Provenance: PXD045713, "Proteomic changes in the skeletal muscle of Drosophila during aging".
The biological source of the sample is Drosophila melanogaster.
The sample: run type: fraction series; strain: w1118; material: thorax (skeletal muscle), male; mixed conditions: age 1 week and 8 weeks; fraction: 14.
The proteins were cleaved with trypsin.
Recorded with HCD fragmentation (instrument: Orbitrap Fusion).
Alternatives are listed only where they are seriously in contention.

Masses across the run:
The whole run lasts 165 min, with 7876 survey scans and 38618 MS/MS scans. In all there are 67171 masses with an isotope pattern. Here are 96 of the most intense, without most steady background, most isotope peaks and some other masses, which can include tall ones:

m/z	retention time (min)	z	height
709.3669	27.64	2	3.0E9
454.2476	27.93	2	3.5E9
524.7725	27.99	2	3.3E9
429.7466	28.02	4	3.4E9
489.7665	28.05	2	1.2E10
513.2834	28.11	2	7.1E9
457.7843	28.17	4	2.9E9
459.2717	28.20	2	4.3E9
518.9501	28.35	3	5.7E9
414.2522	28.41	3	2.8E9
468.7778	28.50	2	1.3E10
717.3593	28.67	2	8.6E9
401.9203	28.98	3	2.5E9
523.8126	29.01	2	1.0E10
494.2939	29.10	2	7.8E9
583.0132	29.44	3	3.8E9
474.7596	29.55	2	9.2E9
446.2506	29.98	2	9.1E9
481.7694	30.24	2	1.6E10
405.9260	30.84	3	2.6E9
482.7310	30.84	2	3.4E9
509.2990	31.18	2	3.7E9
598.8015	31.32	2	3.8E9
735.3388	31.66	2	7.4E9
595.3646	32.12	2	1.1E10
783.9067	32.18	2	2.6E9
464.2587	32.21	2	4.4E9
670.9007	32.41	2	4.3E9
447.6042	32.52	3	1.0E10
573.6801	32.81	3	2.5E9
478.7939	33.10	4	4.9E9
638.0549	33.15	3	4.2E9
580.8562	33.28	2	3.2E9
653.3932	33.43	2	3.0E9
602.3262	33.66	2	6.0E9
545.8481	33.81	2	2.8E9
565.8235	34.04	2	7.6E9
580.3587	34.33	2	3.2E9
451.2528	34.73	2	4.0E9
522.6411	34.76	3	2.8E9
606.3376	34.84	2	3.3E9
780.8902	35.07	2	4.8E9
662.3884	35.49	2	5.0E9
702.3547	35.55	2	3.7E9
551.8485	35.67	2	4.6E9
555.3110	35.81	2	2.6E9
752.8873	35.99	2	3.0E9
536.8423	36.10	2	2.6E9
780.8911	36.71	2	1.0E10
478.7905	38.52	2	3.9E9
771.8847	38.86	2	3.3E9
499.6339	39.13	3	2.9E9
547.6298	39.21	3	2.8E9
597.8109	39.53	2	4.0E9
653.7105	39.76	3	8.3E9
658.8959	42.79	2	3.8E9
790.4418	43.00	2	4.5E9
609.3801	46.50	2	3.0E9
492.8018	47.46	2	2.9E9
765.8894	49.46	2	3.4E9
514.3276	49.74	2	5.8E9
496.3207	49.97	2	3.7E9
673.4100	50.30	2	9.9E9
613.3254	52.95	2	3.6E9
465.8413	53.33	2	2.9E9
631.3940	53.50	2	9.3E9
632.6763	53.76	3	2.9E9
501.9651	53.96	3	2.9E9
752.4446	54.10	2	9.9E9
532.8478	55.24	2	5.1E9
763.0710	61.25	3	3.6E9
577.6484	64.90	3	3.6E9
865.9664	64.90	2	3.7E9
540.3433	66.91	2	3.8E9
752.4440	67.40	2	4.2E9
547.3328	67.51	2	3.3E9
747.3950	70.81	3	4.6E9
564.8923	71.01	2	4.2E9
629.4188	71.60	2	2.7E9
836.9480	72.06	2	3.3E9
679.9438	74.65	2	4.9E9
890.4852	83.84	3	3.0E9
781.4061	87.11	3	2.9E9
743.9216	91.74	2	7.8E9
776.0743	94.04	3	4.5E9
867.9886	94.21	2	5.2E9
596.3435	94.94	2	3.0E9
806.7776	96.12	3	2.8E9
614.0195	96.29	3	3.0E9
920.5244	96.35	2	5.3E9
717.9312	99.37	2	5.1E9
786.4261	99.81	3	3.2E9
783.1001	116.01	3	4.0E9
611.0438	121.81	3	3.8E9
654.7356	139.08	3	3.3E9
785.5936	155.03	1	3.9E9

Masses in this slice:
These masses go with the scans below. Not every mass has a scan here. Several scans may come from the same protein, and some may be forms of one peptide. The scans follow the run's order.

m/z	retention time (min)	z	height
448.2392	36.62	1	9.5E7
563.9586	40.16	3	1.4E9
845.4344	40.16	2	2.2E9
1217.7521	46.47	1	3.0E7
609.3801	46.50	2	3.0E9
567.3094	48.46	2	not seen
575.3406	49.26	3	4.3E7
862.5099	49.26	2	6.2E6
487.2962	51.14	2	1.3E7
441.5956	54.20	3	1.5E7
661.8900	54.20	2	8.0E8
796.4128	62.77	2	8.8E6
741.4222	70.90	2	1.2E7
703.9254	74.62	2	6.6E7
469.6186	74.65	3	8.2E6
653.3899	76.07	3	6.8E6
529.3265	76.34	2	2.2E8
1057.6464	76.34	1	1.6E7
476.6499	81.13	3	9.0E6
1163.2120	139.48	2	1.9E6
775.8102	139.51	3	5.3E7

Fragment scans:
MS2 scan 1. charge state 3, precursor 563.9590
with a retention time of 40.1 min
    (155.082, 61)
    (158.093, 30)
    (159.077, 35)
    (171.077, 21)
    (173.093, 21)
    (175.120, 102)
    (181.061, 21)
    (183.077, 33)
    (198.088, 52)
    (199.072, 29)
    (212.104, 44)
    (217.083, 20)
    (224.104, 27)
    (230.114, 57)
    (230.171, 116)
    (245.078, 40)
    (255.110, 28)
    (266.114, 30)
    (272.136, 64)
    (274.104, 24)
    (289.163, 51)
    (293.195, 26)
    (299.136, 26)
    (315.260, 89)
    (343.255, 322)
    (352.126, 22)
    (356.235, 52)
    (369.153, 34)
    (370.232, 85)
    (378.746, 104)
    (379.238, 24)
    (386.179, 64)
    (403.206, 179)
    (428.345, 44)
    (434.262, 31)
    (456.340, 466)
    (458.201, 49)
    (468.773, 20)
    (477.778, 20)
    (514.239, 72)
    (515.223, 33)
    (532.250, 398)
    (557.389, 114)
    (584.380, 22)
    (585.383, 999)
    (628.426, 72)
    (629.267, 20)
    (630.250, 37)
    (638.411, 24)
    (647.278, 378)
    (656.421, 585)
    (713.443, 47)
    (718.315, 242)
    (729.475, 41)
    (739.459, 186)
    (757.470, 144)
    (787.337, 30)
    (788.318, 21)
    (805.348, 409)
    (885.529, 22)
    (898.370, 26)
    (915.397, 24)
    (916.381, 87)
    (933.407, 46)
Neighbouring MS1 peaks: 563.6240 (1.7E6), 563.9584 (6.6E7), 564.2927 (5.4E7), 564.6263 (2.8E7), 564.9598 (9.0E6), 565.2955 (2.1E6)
Ranking:
* [+229.1629]-LLEATQSADENNR (0.99)
Protein: Tropomyosin-2 (Tm2, P09491)
Identified fragments: 585.383 -> b3, 656.421 -> b4, 456.340 -> b2, 805.348 -> y7, 532.250 -> y4, 647.278 -> y5, 343.255 -> b1, 718.315 -> y6, 739.459 -> b5-18, 403.206 -> y3, 757.470 -> b5, 230.171 -> intact tag, 557.389 -> a3, 175.120 -> y1, 315.260 -> a1, 916.381 -> y8-17, 514.239 -> y4-18, 628.426 -> a4, 272.136 -> y2-17, 386.179 -> y3-17, 155.082 -> int(AT-18), 230.114 -> int(TQ), 289.163 -> y2, 458.201 -> y8-18^2, 933.407 -> y8, 212.104 -> int(TQ-18), 428.345 -> a2, 729.475 -> a5, 245.078 -> int(DE), 630.250 -> y5-17, 159.077 -> int(SA), 515.223 -> y4-17, 158.093 -> y1-17, 787.337 -> y7-18, 274.104 -> int(SAD), 915.397 -> y8-18, 638.411 -> b4-18, 885.529 -> b6, 173.093 -> int(AT), 788.318 -> y7-17, 629.267 -> y5-18, 217.083 -> int(DE-28)

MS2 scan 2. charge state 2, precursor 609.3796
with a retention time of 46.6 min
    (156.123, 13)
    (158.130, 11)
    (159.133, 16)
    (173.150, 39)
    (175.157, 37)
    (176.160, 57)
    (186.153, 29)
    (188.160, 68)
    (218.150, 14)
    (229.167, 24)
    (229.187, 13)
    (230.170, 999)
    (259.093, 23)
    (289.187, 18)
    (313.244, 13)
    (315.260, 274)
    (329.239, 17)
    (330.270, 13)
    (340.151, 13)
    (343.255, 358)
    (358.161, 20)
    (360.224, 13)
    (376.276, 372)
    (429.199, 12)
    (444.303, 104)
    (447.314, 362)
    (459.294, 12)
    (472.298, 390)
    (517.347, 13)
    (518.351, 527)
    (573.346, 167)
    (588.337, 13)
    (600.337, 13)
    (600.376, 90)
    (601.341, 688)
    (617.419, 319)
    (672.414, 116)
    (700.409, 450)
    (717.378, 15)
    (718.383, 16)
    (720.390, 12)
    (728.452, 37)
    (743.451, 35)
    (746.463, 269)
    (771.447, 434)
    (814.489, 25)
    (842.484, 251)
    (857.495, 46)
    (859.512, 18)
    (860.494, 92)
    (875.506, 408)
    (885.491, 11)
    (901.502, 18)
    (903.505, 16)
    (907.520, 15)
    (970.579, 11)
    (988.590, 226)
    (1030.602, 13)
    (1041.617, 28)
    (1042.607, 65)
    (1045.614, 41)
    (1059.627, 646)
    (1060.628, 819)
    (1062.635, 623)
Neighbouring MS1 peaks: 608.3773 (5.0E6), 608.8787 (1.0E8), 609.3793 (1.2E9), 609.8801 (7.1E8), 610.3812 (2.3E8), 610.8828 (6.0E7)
Ranking:
* [+229.1629]-LEEVAAK[+229.1629] (0.99)
Protein: Arginine kinase 1 (Argk1, P48610)
Identified fragments: 230.170 -> intact tag, 601.341 -> b3, 518.351 -> y3, 700.409 -> b4, 771.447 -> b5, 875.506 -> y6, 472.298 -> b2, 376.276 -> y1, 447.314 -> y2, 343.255 -> b1, 617.419 -> y4, 315.260 -> a1, 746.463 -> y5, 842.484 -> b6, 573.346 -> a3, 672.414 -> a4, 444.303 -> a2, 600.376 -> prec-18^2, 857.495 -> y6-18, 728.452 -> y5-18, 743.451 -> a5, 814.489 -> a6, 259.093 -> int(EE), 358.161 -> int(EEV), 340.151 -> int(EEV-18), 429.199 -> int(EEVA)

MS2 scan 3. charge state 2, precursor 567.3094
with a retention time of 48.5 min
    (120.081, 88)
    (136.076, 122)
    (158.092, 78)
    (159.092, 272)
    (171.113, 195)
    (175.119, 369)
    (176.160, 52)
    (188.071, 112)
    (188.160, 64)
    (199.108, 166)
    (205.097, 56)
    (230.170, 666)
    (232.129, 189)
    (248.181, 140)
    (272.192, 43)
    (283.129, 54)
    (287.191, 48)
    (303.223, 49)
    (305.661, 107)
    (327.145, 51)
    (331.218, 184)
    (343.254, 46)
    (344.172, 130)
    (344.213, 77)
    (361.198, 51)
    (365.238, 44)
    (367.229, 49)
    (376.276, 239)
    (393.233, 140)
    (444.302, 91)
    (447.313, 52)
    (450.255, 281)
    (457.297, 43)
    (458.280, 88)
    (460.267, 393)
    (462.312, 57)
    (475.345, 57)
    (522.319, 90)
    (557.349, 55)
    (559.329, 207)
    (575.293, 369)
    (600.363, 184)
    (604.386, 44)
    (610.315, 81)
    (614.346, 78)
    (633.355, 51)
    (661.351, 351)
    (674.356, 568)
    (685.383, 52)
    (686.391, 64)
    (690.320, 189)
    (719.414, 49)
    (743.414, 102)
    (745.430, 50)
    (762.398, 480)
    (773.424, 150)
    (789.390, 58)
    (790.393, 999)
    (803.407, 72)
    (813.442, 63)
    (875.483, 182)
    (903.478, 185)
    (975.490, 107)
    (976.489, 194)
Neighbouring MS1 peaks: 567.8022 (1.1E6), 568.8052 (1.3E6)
Ranking:
* [+229.1629]-TIDDVWR (0.99)
Protein: Sideroflexin-1-3 (Sfxn1-3, Q9VN13)
Identified fragments: 230.170 -> intact tag, 674.356 -> b4, 460.267 -> y3, 175.119 -> y1, 575.293 -> y4, 159.092 -> immonium W, 559.329 -> b3, 690.320 -> y5, 331.218 -> b1, 773.424 -> b5, 344.172 -> y2-17, 444.302 -> b2, 158.092 -> y1-17, 803.407 -> y6, 361.198 -> y2, 745.430 -> a5, 303.223 -> a1

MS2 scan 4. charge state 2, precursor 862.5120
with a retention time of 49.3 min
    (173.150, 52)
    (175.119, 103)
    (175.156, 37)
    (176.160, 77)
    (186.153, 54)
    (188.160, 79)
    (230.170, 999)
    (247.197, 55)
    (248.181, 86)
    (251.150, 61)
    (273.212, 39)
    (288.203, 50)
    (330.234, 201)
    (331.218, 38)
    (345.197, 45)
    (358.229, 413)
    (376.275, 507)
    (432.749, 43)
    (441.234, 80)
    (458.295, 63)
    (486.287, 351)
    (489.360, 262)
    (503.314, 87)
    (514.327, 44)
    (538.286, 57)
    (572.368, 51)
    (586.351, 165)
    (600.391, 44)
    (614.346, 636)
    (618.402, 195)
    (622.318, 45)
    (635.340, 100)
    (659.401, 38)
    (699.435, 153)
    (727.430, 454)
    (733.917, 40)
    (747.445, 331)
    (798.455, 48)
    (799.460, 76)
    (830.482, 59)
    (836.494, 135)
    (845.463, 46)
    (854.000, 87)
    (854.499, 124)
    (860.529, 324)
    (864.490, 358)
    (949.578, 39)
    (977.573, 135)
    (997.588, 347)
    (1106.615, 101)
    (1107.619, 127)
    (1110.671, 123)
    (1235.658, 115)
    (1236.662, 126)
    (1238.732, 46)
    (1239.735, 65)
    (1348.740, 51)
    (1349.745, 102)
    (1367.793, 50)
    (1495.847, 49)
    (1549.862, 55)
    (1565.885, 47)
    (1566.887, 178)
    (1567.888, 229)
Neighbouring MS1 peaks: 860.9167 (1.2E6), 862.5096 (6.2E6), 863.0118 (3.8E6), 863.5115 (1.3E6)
Ranking:
* [+229.1629]-QQQLHLEELK[+229.1629] (0.99)
Protein: Uncharacterized protein, isoform A (Dmel\CG13627, Q9VC50)
Identified fragments: 230.170 -> intact tag, 614.346 -> b3, 376.275 -> y1, 727.430 -> b4, 358.229 -> b1, 864.490 -> b5, 486.287 -> b2, 997.588 -> y6, 747.445 -> y4, 860.529 -> y5, 489.360 -> y2, 330.234 -> a1, 618.402 -> y3, 586.351 -> a3, 699.435 -> a4, 836.494 -> a5, 977.573 -> b6, 1107.619 -> b7 M+1, 1236.662 -> b8 M+1, 854.499 -> prec-17^2 M+1, 1110.671 -> y7, 1235.658 -> b8, 1106.615 -> b7, 854.000 -> prec-17^2, 1239.735 -> y8 M+1, 458.295 -> a2, 251.150 -> int(LH), 1348.740 -> b9, 1238.732 -> y8, 600.391 -> y3-18, 432.749 -> b5^2, 949.578 -> a6

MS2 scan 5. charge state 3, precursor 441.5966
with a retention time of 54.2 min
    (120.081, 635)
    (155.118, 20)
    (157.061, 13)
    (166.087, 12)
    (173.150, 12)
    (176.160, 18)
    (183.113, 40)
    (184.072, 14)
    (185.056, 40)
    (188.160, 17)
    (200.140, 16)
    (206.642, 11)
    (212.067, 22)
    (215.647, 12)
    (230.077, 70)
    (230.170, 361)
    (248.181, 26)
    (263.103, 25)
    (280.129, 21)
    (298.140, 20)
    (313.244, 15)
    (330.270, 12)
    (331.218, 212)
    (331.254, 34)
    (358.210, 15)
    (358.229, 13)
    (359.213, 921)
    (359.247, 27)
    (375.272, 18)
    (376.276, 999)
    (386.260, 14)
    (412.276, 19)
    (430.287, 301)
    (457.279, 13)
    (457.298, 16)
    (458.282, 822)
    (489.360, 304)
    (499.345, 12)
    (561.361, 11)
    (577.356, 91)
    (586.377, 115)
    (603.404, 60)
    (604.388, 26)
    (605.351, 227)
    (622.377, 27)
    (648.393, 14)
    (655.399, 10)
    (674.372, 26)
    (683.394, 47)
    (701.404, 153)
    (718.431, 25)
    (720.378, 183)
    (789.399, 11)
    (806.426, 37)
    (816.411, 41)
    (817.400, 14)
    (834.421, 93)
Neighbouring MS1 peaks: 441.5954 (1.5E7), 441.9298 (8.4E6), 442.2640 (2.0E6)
Ranking:
* [+229.1629]-EVFDNLK[+229.1629] (0.99)
Protein: Arginine kinase 1 (Argk1, P48610)
Identified fragments: 376.276 -> y1, 359.213 -> b1, 458.282 -> b2, 120.081 -> immonium F, 230.170 -> intact tag, 489.360 -> y2, 430.287 -> a2, 605.351 -> b3, 331.218 -> a1, 720.378 -> b4, 701.404 -> y4-17, 586.377 -> y3-17, 834.421 -> b5, 577.356 -> a3, 230.077 -> int(DN), 603.404 -> y3, 816.411 -> b5-18, 806.426 -> a5, 359.247 -> y1-17, 263.103 -> int(FD), 718.431 -> y4, 817.400 -> b5-17

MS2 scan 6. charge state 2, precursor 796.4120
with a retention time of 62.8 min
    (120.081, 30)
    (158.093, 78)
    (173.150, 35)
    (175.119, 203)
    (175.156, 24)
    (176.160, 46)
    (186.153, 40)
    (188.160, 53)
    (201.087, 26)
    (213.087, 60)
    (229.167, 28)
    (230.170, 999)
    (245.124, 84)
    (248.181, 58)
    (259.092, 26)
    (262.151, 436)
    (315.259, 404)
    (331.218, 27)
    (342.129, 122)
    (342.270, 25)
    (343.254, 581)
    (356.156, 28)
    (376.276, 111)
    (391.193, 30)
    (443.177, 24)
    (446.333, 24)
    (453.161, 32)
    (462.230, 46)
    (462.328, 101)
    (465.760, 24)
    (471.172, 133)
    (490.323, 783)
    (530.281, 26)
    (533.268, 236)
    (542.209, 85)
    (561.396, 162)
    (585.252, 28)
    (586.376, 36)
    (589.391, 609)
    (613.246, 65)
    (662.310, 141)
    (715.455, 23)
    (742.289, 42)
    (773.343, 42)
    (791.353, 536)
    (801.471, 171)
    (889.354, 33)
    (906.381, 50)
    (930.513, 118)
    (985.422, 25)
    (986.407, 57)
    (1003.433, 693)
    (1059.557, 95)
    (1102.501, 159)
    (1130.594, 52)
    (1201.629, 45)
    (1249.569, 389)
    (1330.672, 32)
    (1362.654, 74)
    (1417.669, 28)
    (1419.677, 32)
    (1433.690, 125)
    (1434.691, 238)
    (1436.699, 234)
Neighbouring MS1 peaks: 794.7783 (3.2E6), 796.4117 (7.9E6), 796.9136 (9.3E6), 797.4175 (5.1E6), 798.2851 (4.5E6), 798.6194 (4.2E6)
Ranking:
* [+229.1629]-IFVPDEEAAESR (0.99)
Protein: Uncharacterized protein, isoform A (Dmel\CG13627, Q9VC50)
Identified fragments: 230.170 -> intact tag, 490.323 -> b2, 1003.433 -> y9, 589.391 -> b3, 343.254 -> b1, 791.353 -> y7, 262.151 -> y2, 315.259 -> a1, 1249.569 -> y11, 533.268 -> y5, 175.119 -> y1, 801.471 -> b5, 561.396 -> a3, 1102.501 -> y10, 662.310 -> y6, 471.172 -> int(PDEE), 342.129 -> int(PDE), 930.513 -> b6, 462.328 -> a2, 1059.557 -> b7, 542.209 -> int(PDEEA), 245.124 -> y2-17, 158.093 -> y1-17, 613.246 -> int(PDEEAA), 213.087 -> int(PD), 986.407 -> y9-17, 1130.594 -> b8, 906.381 -> y8, 462.230 -> y4, 1201.629 -> b9, 773.343 -> y7-18, 889.354 -> y8-17, 1330.672 -> b10, 391.193 -> y3, 120.081 -> immonium F, 259.092 -> int(EE), 201.087 -> int(EA), 985.422 -> y9-18

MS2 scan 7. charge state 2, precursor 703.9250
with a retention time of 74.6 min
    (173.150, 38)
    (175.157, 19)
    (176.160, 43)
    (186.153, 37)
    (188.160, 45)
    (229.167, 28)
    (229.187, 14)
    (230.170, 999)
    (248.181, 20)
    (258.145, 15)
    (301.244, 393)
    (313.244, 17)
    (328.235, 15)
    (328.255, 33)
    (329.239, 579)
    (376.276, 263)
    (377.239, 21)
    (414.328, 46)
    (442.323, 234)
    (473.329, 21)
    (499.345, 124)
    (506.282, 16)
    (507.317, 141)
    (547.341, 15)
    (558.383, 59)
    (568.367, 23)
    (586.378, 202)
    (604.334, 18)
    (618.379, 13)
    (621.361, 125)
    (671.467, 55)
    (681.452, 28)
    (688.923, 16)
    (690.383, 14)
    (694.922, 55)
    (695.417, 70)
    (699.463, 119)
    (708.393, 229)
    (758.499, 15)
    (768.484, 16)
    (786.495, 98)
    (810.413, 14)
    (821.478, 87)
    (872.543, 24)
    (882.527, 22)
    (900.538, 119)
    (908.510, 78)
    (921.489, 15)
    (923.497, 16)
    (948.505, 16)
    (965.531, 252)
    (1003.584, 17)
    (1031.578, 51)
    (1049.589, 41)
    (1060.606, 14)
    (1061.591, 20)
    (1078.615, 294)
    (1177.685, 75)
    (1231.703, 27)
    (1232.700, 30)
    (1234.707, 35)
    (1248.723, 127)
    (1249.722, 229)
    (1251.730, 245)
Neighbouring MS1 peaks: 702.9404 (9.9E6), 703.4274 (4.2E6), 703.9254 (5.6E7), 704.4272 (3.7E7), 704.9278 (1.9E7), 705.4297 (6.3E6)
Ranking:
* [+229.1629]-VLGSLSNMK[+229.1629] (0.99)
Protein: Neprilysin-2 (Nep2, A0A0B4K692)
Identified fragments: 230.170 -> intact tag, 329.239 -> b1, 301.244 -> a1, 1078.615 -> y8, 376.276 -> y1, 965.531 -> y7, 442.323 -> b2, 708.393 -> y4, 586.378 -> b4, 507.317 -> y2, 621.361 -> y3, 499.345 -> b3, 699.463 -> b5, 900.538 -> b7, 786.495 -> b6, 821.478 -> y5, 908.510 -> y6, 695.417 -> prec-17^2, 558.383 -> a4, 671.467 -> a5, 694.922 -> prec-18^2, 1031.578 -> b8, 414.328 -> a2, 681.452 -> b5-18, 872.543 -> a7, 568.367 -> b4-18, 882.527 -> b7-18, 1061.591 -> y8-17, 604.334 -> y3-17, 1003.584 -> a8, 768.484 -> b6-18, 948.505 -> y7-17, 258.145 -> int(LGS), 758.499 -> a6, 1060.606 -> y8-18, 690.383 -> y4-18

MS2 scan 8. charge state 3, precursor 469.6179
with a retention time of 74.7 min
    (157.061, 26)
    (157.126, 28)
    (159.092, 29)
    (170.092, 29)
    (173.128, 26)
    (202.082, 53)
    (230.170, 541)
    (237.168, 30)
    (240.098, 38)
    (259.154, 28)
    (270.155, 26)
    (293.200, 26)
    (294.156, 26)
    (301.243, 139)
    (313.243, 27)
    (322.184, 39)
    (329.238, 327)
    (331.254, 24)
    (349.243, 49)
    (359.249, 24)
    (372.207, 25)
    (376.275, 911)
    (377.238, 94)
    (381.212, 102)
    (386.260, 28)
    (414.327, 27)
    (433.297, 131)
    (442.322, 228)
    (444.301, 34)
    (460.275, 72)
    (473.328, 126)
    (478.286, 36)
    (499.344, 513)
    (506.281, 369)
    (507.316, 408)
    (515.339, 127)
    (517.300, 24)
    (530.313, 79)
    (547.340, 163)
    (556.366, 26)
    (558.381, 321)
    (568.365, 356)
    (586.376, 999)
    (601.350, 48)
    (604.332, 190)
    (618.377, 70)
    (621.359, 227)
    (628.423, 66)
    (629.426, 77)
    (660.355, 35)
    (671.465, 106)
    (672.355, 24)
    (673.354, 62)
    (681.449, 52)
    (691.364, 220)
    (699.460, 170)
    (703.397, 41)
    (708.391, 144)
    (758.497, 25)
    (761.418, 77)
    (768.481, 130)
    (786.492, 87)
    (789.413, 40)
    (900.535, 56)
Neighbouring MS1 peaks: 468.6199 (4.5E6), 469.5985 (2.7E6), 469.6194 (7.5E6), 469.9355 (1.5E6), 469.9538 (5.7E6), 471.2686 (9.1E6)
The same neutral mass as scan 7, at another charge and at about the same time. Shared peaks include that scan's b4, b5, b6, b7, y1, y2, y3 and y4.
Ranking:
* [+229.1629]-VLGSLSNMK[+229.1629] (0.99)
Protein: Neprilysin-2 (Nep2, A0A0B4K692)
Identified fragments: 586.376 -> b4, 376.275 -> y1, 230.170 -> intact tag, 499.344 -> b3, 507.316 -> y2, 568.365 -> b4-18, 329.238 -> b1, 558.381 -> a4, 442.322 -> b2, 621.359 -> y3, 691.364 -> y4-17, 604.332 -> y3-17, 699.460 -> b5, 708.391 -> y4, 301.243 -> a1, 768.481 -> b6-18, 671.465 -> a5, 786.492 -> b6, 900.535 -> b7, 202.082 -> int(SN), 681.449 -> b5-18, 414.327 -> a2, 758.497 -> a6, 359.249 -> y1-17

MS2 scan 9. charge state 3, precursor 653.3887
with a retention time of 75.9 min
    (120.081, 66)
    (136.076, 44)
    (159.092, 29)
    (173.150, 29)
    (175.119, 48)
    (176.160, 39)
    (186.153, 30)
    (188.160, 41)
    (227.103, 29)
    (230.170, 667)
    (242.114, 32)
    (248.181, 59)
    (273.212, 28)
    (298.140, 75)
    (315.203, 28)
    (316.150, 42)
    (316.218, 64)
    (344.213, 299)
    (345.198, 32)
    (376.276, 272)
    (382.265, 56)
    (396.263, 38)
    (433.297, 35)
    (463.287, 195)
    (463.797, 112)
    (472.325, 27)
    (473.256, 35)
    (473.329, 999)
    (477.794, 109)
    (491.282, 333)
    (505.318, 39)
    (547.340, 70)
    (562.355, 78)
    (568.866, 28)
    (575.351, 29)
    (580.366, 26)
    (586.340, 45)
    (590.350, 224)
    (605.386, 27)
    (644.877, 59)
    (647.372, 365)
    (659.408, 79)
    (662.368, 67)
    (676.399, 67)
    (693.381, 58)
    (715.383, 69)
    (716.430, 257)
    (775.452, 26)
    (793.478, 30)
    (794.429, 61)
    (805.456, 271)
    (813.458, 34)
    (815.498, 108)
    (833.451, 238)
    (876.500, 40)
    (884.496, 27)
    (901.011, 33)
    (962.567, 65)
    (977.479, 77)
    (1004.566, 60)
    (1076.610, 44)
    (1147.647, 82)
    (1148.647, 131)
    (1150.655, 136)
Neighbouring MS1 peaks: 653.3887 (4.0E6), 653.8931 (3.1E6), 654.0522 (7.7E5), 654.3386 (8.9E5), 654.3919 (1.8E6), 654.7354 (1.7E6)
Ranking:
* [+229.1629]-GK[+229.1629]FYPLTGMEK[+229.1629] (0.90)
Protein: Arginine kinase 1 (Argk1, P48610)
Identified fragments: 230.170 -> intact tag, 376.276 -> y1, 477.794 -> b4^2, 120.081 -> immonium F, 794.429 -> y5, 1004.566 -> y7, 693.381 -> y4, 136.076 -> immonium Y, 505.318 -> y2, 396.263 -> b3^2

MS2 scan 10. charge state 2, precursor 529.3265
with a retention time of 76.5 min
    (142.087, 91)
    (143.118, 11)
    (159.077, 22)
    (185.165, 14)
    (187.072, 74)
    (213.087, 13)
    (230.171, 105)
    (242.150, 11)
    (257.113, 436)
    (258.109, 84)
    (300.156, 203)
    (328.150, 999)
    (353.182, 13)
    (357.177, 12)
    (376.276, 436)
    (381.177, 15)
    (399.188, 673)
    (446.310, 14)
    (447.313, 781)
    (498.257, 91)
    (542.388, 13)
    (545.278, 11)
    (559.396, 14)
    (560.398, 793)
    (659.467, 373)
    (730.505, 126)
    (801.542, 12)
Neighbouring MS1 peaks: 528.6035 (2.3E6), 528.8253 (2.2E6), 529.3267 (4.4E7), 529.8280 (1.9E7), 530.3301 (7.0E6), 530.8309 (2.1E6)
Ranking:
* [+42.0106]-VDAAVLAK[+229.1629] (0.99)
Protein: Arginine kinase 1 (Argk1, P48610)
Identified fragments: 328.150 -> b3, 560.398 -> y3, 447.313 -> y2, 399.188 -> b4, 257.113 -> b2, 376.276 -> y1, 659.467 -> y4, 300.156 -> a3, 730.505 -> y5, 230.171 -> intact tag, 142.087 -> b1, 498.257 -> b5, 258.109 -> int(DAA), 187.072 -> int(DA), 159.077 -> int(DA-28), 381.177 -> b4-18, 542.388 -> y3-18, 801.542 -> y6, 357.177 -> int(DAAV), 242.150 -> int(AAV)

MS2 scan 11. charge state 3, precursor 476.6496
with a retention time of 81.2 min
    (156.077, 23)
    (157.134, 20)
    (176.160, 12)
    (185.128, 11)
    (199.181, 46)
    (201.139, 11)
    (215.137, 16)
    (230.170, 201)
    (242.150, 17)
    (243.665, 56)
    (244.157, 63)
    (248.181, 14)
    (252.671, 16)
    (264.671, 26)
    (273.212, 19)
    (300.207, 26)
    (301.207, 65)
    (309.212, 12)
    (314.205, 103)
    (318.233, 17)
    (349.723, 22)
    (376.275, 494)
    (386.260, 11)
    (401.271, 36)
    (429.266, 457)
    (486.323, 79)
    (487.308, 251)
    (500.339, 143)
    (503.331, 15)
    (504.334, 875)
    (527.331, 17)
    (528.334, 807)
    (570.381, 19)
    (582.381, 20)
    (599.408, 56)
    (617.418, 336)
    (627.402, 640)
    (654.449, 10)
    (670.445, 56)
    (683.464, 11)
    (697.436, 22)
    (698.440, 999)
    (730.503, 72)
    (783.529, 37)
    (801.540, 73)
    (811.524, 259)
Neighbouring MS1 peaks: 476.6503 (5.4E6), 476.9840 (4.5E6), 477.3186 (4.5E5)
Ranking:
* [+229.1629]-AQVVALIQK[+229.1629] (0.99)
Protein: Phospholipid-transporting ATPase (CG6263, Q9VK06)
Identified fragments: 698.440 -> b5, 504.334 -> y2, 528.334 -> b3, 627.402 -> b4, 376.275 -> y1, 429.266 -> b2, 617.418 -> y3, 811.524 -> b6, 487.308 -> y2-17, 230.170 -> intact tag, 500.339 -> y7^2, 486.323 -> y2-18, 801.540 -> y5, 730.503 -> y4, 301.207 -> b1, 244.157 -> y2-17^2, 670.445 -> a5, 599.408 -> y3-18, 783.529 -> a6, 401.271 -> y5^2, 157.134 -> int(AL-28), 273.212 -> a1, 242.150 -> int(IQ), 252.671 -> y2^2, 309.212 -> y3^2, 185.128 -> int(AL)

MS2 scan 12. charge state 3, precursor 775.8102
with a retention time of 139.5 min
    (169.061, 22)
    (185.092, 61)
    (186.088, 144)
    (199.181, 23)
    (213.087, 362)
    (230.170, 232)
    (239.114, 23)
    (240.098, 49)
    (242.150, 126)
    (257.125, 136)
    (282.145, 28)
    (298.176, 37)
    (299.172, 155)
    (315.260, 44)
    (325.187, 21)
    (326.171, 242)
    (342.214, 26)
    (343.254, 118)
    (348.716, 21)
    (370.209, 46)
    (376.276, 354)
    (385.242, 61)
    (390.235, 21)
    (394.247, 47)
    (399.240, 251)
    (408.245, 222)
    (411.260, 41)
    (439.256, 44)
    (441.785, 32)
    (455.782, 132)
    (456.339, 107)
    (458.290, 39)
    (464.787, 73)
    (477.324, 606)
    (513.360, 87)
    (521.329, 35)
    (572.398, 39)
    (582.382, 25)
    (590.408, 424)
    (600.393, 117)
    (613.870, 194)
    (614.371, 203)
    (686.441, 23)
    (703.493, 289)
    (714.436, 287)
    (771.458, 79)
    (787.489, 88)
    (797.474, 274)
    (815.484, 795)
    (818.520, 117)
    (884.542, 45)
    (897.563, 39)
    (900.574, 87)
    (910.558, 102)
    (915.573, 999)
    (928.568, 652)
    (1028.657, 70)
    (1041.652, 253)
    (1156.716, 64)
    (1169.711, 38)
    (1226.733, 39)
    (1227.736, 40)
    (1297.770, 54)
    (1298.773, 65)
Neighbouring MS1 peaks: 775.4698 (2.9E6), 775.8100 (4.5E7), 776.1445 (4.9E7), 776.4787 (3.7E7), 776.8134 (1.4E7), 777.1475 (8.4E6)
Ranking:
* [+229.1629]-ILGSNTIIQGALPDILTK[+229.1629] (0.99)
Protein: Tyrosine aminotransferase (Tat, Q9VY42)
Identified fragments: 915.573 -> y6, 815.484 -> b6, 928.568 -> b7, 477.324 -> y2, 590.408 -> y3, 213.087 -> int(PD), 376.276 -> y1, 703.493 -> y4, 714.436 -> b5, 797.474 -> b6-18, 1041.652 -> b8, 326.171 -> int(LPD), 230.170 -> intact tag, 299.172 -> int(IQG), 186.088 -> int(QG), 257.125 -> int(QGA), 242.150 -> int(IQ), 343.254 -> b1, 818.520 -> y5, 600.393 -> b4, 456.339 -> b2, 910.558 -> b7-18, 787.489 -> a6, 513.360 -> b3, 900.574 -> a7, 1028.657 -> y7, 1298.773 -> b11 M+1, 1156.716 -> y9, 185.092 -> int(PD-28), 1297.770 -> b11, 370.209 -> int(IQGA), 439.256 -> int(LPDI), 315.260 -> a1, 1227.736 -> b10 M+1, 458.290 -> y6^2, 897.563 -> y6-18, 572.398 -> y3-18, 1226.733 -> b10, 1169.711 -> b9, 582.382 -> b4-18, 686.441 -> a5

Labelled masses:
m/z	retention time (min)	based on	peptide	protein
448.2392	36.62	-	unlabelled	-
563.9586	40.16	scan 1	[+229.1629]-LLEATQSADENNR	Tm2
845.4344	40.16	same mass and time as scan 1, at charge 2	[+229.1629]-LLEATQSADENNR	Tm2
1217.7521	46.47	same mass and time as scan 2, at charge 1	[+229.1629]-LEEVAAK[+229.1629]	Argk1
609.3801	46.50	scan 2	[+229.1629]-LEEVAAK[+229.1629]	Argk1
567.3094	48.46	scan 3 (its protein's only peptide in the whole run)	[+229.1629]-TIDDVWR	Sfxn1-3 (rests on one peptide)
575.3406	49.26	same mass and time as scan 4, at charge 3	[+229.1629]-QQQLHLEELK[+229.1629]	Uncharacterized protein, isoform A (Q9VC50)
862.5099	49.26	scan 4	[+229.1629]-QQQLHLEELK[+229.1629]	Uncharacterized protein, isoform A (Q9VC50)
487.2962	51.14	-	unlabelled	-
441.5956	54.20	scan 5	[+229.1629]-EVFDNLK[+229.1629]	Argk1
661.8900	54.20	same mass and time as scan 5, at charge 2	[+229.1629]-EVFDNLK[+229.1629]	Argk1
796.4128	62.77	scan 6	[+229.1629]-IFVPDEEAAESR	Uncharacterized protein, isoform A (Q9VC50)
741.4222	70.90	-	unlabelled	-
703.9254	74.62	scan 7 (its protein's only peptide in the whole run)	[+229.1629]-VLGSLSNMK[+229.1629]	Nep2 (rests on one peptide)
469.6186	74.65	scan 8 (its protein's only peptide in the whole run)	[+229.1629]-VLGSLSNMK[+229.1629]	Nep2 (rests on one peptide)
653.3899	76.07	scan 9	[+229.1629]-GK[+229.1629]FYPLTGMEK[+229.1629]	Argk1
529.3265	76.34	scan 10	[+42.0106]-VDAAVLAK[+229.1629]	Argk1
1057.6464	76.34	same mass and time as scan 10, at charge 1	[+42.0106]-VDAAVLAK[+229.1629]	Argk1
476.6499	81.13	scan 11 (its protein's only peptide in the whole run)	[+229.1629]-AQVVALIQK[+229.1629]	Phospholipid-transporting ATPase (Q9VK06) (rests on one peptide)
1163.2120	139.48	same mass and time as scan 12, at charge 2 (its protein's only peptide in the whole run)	[+229.1629]-ILGSNTIIQGALPDILTK[+229.1629]	Tat (rests on one peptide)
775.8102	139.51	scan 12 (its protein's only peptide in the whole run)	[+229.1629]-ILGSNTIIQGALPDILTK[+229.1629]	Tat (rests on one peptide)

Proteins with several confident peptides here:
- Scans 2, 5, 9 and 10: 4 peptides of Arginine kinase 1 (Argk1, P48610). These scans cover residues 2-9, 33-39, 165-175 and 297-303 of its 356 residues.
- Scans 4 and 6: 2 peptides of Uncharacterized protein, isoform A (Dmel\CG13627, Q9VC50). These scans cover residues 513-522 and 634-645 of its 697 residues.